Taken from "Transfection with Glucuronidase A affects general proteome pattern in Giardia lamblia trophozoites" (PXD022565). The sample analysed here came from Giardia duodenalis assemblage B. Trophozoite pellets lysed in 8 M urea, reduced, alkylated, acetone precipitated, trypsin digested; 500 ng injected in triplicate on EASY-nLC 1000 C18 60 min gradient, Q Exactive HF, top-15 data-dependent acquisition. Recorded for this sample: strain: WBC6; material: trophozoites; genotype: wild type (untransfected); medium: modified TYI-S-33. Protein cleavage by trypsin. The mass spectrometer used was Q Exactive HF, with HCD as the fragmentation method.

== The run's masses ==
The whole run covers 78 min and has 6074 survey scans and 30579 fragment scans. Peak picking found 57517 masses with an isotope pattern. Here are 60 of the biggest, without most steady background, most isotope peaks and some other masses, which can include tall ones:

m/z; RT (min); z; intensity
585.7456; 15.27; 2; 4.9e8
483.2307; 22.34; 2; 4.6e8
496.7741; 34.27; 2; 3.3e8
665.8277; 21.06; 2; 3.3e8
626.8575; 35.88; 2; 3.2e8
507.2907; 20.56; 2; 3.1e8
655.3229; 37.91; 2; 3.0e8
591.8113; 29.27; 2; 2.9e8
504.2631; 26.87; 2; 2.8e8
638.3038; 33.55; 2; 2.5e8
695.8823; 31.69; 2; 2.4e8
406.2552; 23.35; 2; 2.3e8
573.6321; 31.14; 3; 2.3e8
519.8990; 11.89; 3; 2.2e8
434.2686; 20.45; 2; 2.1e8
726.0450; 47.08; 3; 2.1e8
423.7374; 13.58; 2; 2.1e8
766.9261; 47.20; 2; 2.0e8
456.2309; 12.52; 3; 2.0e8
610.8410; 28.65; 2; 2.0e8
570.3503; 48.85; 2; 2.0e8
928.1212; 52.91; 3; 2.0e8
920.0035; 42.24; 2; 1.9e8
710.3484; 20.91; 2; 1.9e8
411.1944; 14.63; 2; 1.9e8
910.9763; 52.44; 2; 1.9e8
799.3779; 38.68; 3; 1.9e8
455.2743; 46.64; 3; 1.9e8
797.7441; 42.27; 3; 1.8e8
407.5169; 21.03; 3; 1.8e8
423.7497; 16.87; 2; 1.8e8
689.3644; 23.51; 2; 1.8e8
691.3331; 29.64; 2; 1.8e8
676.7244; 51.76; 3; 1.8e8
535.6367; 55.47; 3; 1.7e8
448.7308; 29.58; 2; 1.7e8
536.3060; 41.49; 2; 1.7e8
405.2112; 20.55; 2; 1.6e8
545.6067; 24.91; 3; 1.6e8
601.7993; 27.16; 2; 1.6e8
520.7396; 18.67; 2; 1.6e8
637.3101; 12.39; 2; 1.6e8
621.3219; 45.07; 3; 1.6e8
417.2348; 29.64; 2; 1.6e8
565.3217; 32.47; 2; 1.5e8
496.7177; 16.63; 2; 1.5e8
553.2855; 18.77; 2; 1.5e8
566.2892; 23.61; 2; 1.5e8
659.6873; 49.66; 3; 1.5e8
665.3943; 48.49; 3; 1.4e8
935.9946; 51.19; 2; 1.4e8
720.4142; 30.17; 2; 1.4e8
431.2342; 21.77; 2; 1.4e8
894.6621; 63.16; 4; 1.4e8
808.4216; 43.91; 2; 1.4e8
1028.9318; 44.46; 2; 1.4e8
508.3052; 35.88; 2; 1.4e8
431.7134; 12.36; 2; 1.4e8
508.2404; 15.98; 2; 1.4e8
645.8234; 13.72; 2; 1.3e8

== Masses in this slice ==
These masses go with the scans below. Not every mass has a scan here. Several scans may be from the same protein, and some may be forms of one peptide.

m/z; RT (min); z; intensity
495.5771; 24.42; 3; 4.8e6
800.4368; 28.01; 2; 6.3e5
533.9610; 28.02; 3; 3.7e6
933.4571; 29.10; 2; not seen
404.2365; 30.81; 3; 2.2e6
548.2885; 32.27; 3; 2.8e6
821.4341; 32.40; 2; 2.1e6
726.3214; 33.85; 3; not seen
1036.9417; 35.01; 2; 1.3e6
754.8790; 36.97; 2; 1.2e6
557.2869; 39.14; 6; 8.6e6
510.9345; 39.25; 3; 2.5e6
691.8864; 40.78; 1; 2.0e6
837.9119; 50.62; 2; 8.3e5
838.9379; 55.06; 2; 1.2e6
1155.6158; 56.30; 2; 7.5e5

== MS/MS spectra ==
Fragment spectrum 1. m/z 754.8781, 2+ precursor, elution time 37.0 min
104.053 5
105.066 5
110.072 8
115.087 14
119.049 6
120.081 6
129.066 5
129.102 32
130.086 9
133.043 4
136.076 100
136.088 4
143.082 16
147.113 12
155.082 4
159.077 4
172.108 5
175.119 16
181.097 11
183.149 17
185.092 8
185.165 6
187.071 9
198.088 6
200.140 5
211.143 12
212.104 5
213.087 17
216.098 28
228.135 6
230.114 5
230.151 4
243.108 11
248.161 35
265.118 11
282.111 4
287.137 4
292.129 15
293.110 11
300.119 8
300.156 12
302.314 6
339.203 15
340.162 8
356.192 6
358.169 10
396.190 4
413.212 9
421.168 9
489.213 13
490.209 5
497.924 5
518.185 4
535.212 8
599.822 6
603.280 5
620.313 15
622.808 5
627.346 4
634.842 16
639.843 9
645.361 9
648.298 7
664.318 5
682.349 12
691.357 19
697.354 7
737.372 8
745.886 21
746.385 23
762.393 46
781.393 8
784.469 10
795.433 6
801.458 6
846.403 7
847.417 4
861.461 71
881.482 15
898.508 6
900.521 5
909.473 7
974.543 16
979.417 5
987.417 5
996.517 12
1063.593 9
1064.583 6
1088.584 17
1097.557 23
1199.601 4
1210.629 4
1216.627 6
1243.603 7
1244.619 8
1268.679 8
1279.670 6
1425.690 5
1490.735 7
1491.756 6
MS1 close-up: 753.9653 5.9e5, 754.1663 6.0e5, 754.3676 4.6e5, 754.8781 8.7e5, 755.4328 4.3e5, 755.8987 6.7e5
Likeliest peptide: YEQNIVAASNMLR
Confidence in the match: 0.99
Fragment matches: 104.053 is Imm-M, 136.076 is Imm-Y, 175.119 is y(1), 212.104 is AAS-H2O internal, 230.114 is AAS internal, 265.118 is a(2), 293.110 is b(2), 356.192 is QNI internal, 421.168 is b(3), 518.185 is b(4)-NH3, 535.212 is b(4), 599.822 is y(11)-H2O++, 603.280 is y(5)-NH3, 620.313 is y(5), 648.298 is b(5), 691.357 is y(6), 762.393 is y(7), 861.461 is y(8), 974.543 is y(9), 1088.584 is y(10), 1199.601 is y(11)-NH3, 1216.627 is y(11)

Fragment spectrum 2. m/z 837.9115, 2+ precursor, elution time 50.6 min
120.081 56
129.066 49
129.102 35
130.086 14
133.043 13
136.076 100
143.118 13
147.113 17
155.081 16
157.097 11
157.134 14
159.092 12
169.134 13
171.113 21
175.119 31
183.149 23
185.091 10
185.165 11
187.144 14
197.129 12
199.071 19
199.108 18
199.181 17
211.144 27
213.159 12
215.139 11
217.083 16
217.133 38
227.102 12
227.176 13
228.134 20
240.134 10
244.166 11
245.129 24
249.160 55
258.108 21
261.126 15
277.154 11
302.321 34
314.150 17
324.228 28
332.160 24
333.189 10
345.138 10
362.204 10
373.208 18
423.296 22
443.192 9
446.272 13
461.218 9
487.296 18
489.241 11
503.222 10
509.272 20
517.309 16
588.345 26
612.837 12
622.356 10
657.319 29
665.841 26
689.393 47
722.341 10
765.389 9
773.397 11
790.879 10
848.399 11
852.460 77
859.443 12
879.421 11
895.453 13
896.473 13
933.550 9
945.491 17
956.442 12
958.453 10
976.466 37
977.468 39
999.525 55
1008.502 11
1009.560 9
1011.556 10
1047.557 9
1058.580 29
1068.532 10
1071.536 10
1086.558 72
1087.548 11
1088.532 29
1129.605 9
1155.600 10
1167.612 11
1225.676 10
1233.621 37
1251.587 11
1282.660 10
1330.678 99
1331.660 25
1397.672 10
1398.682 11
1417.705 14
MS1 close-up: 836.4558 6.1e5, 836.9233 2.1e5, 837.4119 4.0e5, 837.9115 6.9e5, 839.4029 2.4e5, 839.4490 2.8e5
Likeliest peptide: GAESPFSFYTAALASR
Confidence in the match: 0.99
Fragment matches: 120.081 is Imm-F, 129.066 is b(2), 136.076 is Imm-Y, 175.119 is y(1), 258.108 is b(3), 314.150 is SPF-H2O internal, 332.160 is SPF internal, 333.189 is y(3), 345.138 is b(4), 446.272 is y(4), 517.309 is y(5), 588.345 is y(6), 665.841 is y(12)++, 689.393 is y(7), 852.460 is y(8), 999.525 is y(9), 1086.558 is y(10), 1233.621 is y(11), 1330.678 is y(12), 1417.705 is y(13)

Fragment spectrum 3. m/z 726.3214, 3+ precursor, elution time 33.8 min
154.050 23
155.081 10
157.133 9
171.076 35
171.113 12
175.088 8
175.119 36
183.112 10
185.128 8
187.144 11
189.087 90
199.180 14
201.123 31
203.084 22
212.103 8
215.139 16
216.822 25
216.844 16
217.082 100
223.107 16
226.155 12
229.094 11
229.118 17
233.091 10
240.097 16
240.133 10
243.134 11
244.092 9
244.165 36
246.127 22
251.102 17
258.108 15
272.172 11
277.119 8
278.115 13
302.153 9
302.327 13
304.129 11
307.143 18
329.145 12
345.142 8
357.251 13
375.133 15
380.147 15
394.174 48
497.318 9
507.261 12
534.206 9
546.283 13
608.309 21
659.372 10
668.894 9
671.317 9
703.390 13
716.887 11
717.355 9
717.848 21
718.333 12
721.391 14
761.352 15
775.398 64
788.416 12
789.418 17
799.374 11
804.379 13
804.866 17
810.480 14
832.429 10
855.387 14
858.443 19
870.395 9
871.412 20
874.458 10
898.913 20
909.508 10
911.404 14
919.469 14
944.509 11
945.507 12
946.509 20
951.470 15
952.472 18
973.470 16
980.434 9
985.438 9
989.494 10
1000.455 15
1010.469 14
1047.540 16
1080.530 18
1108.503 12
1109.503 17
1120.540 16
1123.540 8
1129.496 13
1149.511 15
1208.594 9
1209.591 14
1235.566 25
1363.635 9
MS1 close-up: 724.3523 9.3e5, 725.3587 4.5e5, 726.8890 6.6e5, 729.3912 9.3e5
Likeliest peptide: SEYSTSSAQDFDHLTISC[Carbamidomethyl]K via the M+1 peak
Confidence in the match: 0.99
Fragment matches: 189.087 is a(2), 217.082 is b(2), 307.143 is y(2), 380.147 is b(3), 394.174 is y(3), 507.261 is y(4), 608.309 is y(5), 703.390 is y(6)-H2O, 717.848 is y(12)++, 721.391 is y(6), 761.352 is y(13)++, 804.866 is y(14)++, 855.387 is y(15)++, 858.443 is y(7), 898.913 is y(16)++, 973.470 is y(8), 980.434 is y(17)++, 1120.540 is y(9), 1235.566 is y(10), 1363.635 is y(11)

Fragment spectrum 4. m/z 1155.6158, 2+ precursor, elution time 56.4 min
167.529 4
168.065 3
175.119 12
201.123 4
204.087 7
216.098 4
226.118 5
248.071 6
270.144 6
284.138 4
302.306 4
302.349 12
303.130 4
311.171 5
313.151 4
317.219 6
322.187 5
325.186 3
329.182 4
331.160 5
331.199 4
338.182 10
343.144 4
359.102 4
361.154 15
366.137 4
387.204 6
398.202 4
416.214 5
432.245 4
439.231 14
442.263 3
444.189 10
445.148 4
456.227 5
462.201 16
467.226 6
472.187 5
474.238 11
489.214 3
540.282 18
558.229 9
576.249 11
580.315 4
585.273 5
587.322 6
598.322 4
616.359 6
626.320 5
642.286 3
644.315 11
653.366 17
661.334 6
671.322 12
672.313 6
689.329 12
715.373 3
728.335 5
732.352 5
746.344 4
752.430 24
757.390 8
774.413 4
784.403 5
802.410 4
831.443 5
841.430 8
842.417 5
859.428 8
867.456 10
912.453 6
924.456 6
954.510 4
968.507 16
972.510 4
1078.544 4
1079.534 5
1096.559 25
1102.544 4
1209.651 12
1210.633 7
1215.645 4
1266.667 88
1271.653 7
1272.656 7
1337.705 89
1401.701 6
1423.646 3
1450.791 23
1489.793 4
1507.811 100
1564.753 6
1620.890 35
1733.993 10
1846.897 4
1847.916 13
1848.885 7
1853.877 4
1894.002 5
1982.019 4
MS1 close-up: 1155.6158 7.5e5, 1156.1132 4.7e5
Likeliest peptide: LSQSC[Carbamidomethyl]LLGLAGLQTDVLTTYR via the M+1 peak
Confidence in the match: 0.99
Fragment matches: 175.119 is y(1), 201.123 is b(2), 216.098 is SQ internal, 248.071 is SC[Carbamidomethyl] internal, 303.130 is SQS internal, 311.171 is b(3)-H2O, 329.182 is b(3), 338.182 is y(2), 343.144 is SC[Carbamidomethyl]L-H2O internal, 361.154 is SC[Carbamidomethyl]L internal, 387.204 is C[Carbamidomethyl]LL internal, 398.202 is b(4)-H2O, 416.214 is b(4), 439.231 is y(3), 474.238 is SC[Carbamidomethyl]LL internal, 489.214 is QSC[Carbamidomethyl]L internal, 540.282 is y(4), 558.229 is b(5)-H2O, 576.249 is b(5), 653.366 is y(5), 661.334 is a(6), 671.322 is b(6)-H2O, 689.329 is b(6), 752.430 is y(6), 774.413 is a(7), 784.403 is b(7)-H2O, 802.410 is b(7), 831.443 is a(8), 841.430 is b(8)-H2O, 842.417 is b(8)-NH3, 859.428 is b(8), 867.456 is y(7), 954.510 is b(9)-H2O, 968.507 is y(8), 972.510 is b(9), 1078.544 is y(9)-H2O, 1079.534 is y(9)-NH3, 1096.559 is y(9), 1209.651 is y(10), 1266.667 is y(11), 1337.705 is y(12), 1450.791 is y(13), 1489.793 is y(14)-H2O, 1507.811 is y(14), 1620.890 is y(15), 1733.993 is y(16), 1894.002 is y(17)

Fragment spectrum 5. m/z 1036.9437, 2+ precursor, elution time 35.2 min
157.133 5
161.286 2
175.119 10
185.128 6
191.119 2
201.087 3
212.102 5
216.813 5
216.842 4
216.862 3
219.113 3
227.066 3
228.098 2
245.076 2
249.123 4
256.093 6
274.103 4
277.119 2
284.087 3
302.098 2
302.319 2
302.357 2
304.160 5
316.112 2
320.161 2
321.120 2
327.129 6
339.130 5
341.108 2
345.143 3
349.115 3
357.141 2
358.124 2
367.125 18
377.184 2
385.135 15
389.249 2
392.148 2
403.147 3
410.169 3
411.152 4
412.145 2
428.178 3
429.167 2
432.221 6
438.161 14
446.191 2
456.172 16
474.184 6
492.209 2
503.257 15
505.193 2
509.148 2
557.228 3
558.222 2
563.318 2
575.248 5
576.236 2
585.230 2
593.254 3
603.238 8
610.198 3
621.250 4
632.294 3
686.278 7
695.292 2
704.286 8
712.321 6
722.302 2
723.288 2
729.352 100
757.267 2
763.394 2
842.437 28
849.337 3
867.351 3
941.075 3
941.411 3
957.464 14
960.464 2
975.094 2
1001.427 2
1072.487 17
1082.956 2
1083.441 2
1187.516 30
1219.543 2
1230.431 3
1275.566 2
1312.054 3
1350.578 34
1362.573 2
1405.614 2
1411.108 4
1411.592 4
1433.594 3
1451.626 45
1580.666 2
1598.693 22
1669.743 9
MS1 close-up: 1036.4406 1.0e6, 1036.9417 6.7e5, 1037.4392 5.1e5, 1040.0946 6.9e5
Likeliest peptide: no peptide assigned
Part of the spectrum fits: EDGTAFTYDDDIPEAQER [z=2] - 175.119 is y(1), 245.076 is b(2), 302.098 is b(3), 304.160 is y(2), 403.147 is b(4), 432.221 is y(3), 474.184 is b(5), 503.257 is y(4), 621.250 is b(6), 722.302 is b(7), 729.352 is y(6), 842.437 is y(7), 957.464 is y(8), 1072.487 is y(9), 1187.516 is y(10), 1350.578 is y(11), 1451.626 is y(12), 1598.693 is y(13), 1669.743 is y(14)

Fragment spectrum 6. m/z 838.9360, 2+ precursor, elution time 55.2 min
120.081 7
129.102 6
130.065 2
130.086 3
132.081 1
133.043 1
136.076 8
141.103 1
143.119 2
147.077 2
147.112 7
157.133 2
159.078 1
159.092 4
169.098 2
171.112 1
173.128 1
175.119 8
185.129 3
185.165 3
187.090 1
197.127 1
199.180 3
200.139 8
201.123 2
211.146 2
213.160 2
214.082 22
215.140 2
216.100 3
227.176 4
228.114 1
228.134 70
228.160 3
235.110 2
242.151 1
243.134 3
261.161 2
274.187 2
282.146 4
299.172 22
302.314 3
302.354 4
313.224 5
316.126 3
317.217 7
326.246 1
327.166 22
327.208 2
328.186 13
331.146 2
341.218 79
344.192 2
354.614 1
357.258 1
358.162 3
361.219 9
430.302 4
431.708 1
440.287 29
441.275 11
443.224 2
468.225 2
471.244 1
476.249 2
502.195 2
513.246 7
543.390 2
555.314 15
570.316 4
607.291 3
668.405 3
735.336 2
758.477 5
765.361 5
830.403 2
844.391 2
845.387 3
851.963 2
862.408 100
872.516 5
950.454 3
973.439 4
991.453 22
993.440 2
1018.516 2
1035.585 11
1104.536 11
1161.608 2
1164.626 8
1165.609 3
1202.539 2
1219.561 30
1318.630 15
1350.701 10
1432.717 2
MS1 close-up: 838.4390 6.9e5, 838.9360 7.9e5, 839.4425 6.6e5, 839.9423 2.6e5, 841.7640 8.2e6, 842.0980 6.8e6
Likeliest peptide: [Acetyl]-GNIWEYNGSALIGIK
Confidence in the match: 0.99
Fragment matches: 129.102 is y(1)-H2O, 130.086 is y(1)-NH3, 136.076 is Imm-Y, 147.112 is y(1), 159.092 is Imm-W, 214.082 is b(2), 299.172 is a(3), 317.217 is y(3), 327.166 is b(3), 430.302 is y(4), 513.246 is b(4), 543.390 is y(5), 758.477 is y(8), 872.516 is y(9), 1035.585 is y(10), 1164.626 is y(11), 1350.701 is y(12)

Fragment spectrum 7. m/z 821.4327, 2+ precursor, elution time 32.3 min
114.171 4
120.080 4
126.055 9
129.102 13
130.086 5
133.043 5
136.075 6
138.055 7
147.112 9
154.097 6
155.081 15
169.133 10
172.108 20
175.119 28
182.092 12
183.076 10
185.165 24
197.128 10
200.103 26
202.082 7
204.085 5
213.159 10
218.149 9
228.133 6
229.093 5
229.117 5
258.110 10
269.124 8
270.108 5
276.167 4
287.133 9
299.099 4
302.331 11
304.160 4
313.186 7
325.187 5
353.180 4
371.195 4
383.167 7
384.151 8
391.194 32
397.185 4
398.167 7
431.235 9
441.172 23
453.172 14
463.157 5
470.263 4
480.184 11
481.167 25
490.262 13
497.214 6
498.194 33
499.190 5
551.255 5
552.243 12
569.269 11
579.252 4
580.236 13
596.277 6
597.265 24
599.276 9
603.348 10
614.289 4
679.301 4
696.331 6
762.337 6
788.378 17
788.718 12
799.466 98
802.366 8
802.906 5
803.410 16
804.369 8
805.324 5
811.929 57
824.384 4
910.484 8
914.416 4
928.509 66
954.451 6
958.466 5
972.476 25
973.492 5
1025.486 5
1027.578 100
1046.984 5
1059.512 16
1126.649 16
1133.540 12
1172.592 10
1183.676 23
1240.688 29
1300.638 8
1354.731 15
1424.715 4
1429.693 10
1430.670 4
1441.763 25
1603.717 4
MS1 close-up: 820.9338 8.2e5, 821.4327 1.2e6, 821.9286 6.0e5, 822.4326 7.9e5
Likeliest peptide: QASNGGVVEPVLVSER via the M+1 peak
Confidence in the match: 0.90
Fragment matches: 169.133 is PV-CO internal, 172.108 is a(2), 175.119 is y(1), 182.092 is b(2)-H2O, 183.076 is b(2)-NH3, 185.165 is VL-CO internal, 197.128 is PV internal, 200.103 is b(2), 202.082 is SN internal, 213.159 is VL internal, 229.093 is NGG internal, 229.117 is VE internal, 269.124 is b(3)-H2O, 270.108 is b(3)-NH3, 287.133 is b(3), 304.160 is y(2), 313.186 is GGVV internal, 383.167 is b(4)-H2O, 384.151 is b(4)-NH3, 391.194 is y(3), 441.172 is b(5)-NH3, 490.262 is y(4), 497.214 is b(6)-H2O, 498.194 is b(6)-NH3, 596.277 is b(7)-H2O, 597.265 is b(7)-NH3, 603.348 is y(5), 614.289 is b(7), 696.331 is b(8)-NH3, 799.466 is y(7), 811.929 is parent-H2O++, 824.384 is b(9)-H2O, 928.509 is y(8), 1027.578 is y(9), 1126.649 is y(10), 1183.676 is y(11), 1240.688 is y(12), 1354.731 is y(13), 1441.763 is y(14)

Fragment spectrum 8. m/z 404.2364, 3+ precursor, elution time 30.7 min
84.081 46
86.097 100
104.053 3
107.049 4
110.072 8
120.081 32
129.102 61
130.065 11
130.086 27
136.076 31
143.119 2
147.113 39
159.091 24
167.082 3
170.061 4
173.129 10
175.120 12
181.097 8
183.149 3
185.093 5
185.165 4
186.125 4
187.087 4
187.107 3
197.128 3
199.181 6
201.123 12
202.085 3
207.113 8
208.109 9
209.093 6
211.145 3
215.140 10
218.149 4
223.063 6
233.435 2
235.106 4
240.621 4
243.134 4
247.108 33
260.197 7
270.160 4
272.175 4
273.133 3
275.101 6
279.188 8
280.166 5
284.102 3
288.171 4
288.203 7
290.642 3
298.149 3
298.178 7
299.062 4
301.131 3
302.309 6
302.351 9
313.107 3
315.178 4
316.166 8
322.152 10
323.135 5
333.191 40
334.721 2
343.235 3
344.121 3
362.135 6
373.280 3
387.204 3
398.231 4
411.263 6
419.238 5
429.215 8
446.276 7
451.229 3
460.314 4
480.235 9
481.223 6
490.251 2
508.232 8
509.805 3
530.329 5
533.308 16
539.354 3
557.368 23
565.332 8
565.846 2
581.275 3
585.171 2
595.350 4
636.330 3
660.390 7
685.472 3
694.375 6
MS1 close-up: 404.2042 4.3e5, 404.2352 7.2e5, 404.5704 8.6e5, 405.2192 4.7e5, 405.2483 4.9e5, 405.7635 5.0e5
Likeliest peptide: QPNWKPSLLK
Confidence in the match: 0.99
Fragment matches: 84.081 is Imm-K-NH3, 86.097 is Imm-L/I, 129.102 is y(1)-H2O, 130.086 is y(1)-NH3, 147.113 is y(1), 159.091 is Imm-W, 208.109 is b(2)-H2O, 209.093 is b(2)-NH3, 260.197 is y(2), 279.188 is y(5)++, 280.166 is PSL-H2O internal, 298.178 is PSL internal, 322.152 is b(3)-H2O, 323.135 is b(3)-NH3, 334.721 is y(6)-NH3++, 343.235 is y(6)++, 373.280 is y(3), 398.231 is parent-H2O+++, 411.263 is PSLL internal, 460.314 is y(4), 508.232 is b(4)-H2O, 533.308 is y(9)-NH3++, 539.354 is y(5)-H2O, 557.368 is y(5), 636.330 is b(5)-H2O

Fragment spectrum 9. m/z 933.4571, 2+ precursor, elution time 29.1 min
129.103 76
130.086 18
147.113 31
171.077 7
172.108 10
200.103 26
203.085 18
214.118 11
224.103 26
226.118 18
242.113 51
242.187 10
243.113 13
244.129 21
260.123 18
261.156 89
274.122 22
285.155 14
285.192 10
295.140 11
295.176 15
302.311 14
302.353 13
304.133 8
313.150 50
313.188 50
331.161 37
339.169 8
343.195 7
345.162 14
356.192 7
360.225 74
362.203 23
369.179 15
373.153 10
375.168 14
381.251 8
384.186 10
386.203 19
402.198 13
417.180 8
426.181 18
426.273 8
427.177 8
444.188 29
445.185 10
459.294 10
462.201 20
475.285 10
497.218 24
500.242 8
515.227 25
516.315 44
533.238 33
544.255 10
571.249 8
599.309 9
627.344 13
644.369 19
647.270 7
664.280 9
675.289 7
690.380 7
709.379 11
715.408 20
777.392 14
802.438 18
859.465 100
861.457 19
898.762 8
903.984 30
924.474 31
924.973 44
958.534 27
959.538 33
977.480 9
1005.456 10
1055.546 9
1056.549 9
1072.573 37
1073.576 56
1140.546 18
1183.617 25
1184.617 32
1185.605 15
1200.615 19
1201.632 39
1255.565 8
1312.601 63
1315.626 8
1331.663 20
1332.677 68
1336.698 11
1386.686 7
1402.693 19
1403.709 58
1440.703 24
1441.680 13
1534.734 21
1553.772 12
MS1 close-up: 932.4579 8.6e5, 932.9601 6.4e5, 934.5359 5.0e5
Likeliest peptide: no confident match
Part of the spectrum fits: ASTAMAMQNVGSAQGVVNK [z=2] - 147.113 is y(1), 260.123 is b(3), 261.156 is y(2), 331.161 is b(4), 360.225 is y(3), 459.294 is y(4), 462.201 is b(5), 516.315 is y(5), 533.238 is b(6), 644.369 is y(6), 664.280 is b(7), 715.408 is y(7), 802.438 is y(8), 859.465 is y(9), 958.534 is y(10), 1005.456 is b(10), 1072.573 is y(11)

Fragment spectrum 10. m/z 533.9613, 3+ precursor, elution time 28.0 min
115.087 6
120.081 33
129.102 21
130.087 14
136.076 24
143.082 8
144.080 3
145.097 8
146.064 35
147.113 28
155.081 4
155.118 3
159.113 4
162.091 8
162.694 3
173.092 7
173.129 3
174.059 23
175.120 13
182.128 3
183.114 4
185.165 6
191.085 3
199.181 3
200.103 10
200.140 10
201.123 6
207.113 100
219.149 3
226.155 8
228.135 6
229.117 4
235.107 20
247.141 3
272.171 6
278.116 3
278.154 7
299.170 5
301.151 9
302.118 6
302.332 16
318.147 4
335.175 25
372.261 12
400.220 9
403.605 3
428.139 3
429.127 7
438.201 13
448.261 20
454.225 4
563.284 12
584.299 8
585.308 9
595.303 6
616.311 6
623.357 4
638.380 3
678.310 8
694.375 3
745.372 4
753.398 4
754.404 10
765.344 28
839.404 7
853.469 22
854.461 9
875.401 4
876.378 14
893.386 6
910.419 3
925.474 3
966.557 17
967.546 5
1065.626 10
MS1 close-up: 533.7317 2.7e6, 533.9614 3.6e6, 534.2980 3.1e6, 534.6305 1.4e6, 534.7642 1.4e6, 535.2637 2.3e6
Likeliest peptide: SFTAQVIVMNHPKK
Confidence in the match: 0.99
Fragment matches: 120.081 is Imm-F, 129.102 is y(1)-H2O, 130.087 is y(1)-NH3, 147.113 is y(1), 207.113 is a(2), 235.107 is b(2), 299.170 is AQV internal, 301.151 is TAQ internal, 318.147 is b(3)-H2O, 372.261 is y(3), 400.220 is TAQV internal, 616.311 is b(6)-H2O, 623.357 is y(5), 754.404 is y(6), 853.469 is y(7), 966.557 is y(8), 1065.626 is y(9)

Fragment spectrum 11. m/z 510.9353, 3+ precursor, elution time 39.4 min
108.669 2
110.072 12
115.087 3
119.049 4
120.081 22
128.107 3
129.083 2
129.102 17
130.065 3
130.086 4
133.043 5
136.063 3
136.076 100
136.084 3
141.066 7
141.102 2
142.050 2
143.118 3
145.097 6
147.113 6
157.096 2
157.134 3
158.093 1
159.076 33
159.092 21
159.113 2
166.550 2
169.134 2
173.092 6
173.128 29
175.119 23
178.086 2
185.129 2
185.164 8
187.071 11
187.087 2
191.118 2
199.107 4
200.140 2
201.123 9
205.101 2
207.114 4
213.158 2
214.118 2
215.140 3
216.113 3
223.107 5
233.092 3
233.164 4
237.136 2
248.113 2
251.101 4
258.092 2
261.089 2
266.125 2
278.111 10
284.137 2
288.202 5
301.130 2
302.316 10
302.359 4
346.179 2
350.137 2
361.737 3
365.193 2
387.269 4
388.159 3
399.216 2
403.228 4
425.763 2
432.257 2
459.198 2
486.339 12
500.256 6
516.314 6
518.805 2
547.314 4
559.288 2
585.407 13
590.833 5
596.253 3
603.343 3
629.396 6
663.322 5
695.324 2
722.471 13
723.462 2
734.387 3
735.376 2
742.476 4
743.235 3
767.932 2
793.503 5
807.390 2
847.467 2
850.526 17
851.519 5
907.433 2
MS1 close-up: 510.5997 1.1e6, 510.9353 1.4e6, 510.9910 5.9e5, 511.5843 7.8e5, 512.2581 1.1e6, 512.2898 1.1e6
Likeliest peptide: DAYSGWGAHVVVLR via the M+1 peak
Confidence in the match: 0.99
Fragment matches: 110.072 is Imm-H, 136.076 is Imm-Y, 158.093 is y(1)-NH3, 159.076 is a(2), 159.092 is Imm-W, 175.119 is y(1), 185.164 is VL-CO internal, 187.071 is b(2), 213.158 is VL internal, 223.107 is YS-CO internal, 233.092 is YS-H2O internal, 237.136 is HV internal, 251.101 is YS internal, 266.125 is GAH internal, 288.202 is y(2), 301.130 is GWG internal, 350.137 is b(3), 361.737 is y(6)++, 365.193 is GAHV internal, 387.269 is y(3), 388.159 is SGWG internal, 425.763 is y(8)++, 486.339 is y(4), 518.805 is y(9)++, 547.314 is y(10)++, 585.407 is y(5), 590.833 is y(11)++, 722.471 is y(6), 793.503 is y(7), 850.526 is y(8)

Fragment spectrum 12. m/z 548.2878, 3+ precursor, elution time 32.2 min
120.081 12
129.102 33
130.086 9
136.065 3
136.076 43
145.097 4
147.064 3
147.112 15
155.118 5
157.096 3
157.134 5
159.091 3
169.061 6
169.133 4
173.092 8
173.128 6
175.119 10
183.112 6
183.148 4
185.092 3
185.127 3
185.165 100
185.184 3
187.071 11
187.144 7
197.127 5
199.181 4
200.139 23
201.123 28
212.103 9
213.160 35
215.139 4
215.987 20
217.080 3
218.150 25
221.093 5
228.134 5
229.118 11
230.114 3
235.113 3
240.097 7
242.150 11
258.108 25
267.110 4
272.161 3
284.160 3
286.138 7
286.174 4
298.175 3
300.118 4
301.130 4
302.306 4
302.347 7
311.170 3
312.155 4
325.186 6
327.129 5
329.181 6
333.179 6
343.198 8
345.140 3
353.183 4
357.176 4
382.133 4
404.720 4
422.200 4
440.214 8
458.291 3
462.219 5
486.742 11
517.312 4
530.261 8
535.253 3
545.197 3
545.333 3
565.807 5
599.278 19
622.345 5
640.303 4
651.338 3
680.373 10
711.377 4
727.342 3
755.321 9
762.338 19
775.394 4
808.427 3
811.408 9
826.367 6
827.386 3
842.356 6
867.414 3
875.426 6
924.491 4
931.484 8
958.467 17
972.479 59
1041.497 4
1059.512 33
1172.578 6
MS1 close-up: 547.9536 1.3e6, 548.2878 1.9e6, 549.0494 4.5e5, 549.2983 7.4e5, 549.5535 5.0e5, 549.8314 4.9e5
Likeliest peptide: IVEGALSPLYHEDAK via the M+1 peak
Confidence in the match: 0.99
Fragment matches: 129.102 is y(1)-H2O, 130.086 is y(1)-NH3, 136.076 is Imm-Y, 147.112 is y(1), 157.096 is SP-CO internal, 157.134 is AL-CO internal, 169.061 is EG-H2O internal, 185.092 is SP internal, 185.127 is AL internal, 185.165 is a(2), 187.071 is EG internal, 200.139 is y(2)-H2O, 201.123 is y(2)-NH3, 213.160 is b(2), 218.150 is y(2), 229.118 is VE internal, 240.097 is EGA-H2O internal, 242.150 is GAL internal, 258.108 is EGA internal, 267.110 is HE internal, 272.161 is ALS internal, 286.138 is VEG internal, 298.175 is LSP internal, 301.130 is YH internal, 329.181 is GALS internal, 333.179 is y(3), 357.176 is VEGA internal, 382.133 is HED internal, 462.219 is y(4), 486.742 is y(8)++, 530.261 is y(9)++, 545.197 is YHED internal, 599.278 is y(5), 762.338 is y(6), 875.426 is y(7), 972.479 is y(8), 1041.497 is y(9)-H2O, 1059.512 is y(9)

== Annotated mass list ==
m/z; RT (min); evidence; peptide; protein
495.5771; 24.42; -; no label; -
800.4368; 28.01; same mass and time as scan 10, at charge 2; SFTAQVIVMNHPKK; -
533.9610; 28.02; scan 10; SFTAQVIVMNHPKK; -
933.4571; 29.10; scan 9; no label; -
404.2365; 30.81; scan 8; QPNWKPSLLK; -
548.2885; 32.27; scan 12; IVEGALSPLYHEDAK via the M+1 peak; Uncharacterized protein (A0A132NP29)
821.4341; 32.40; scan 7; QASNGGVVEPVLVSER via the M+1 peak; -
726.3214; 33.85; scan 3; SEYSTSSAQDFDHLTISC[Carbamidomethyl]K via the M+1 peak; -
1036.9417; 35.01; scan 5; no label; -
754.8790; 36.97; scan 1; YEQNIVAASNMLR; Uncharacterized protein (A0A132NP29)
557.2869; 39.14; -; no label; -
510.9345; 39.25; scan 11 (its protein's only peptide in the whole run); DAYSGWGAHVVVLR via the M+1 peak; Proteasome subunit beta (A0A132NT88) (rests on one peptide)
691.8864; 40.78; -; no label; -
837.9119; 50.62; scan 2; GAESPFSFYTAALASR; -
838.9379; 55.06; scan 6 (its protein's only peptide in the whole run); [Acetyl]-GNIWEYNGSALIGIK; Proteasome subunit beta (A0A132NT88) (rests on one peptide)
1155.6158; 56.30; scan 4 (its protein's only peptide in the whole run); LSQSC[Carbamidomethyl]LLGLAGLQTDVLTTYR via the M+1 peak; Proteasome subunit beta (A0A132NT88) (rests on one peptide)

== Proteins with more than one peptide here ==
- Scans 1 and 12: 2 peptides of Uncharacterized protein (QR46_4188, A0A132NP29). These scans cover residues 89-101 and 195-209 of its 269 residues.
- Scans 4, 6 and 11: 3 peptides of Proteasome subunit beta (QR46_2707, A0A132NT88). These scans cover residues 21-35, 66-86 and 198-211 of its 226 residues.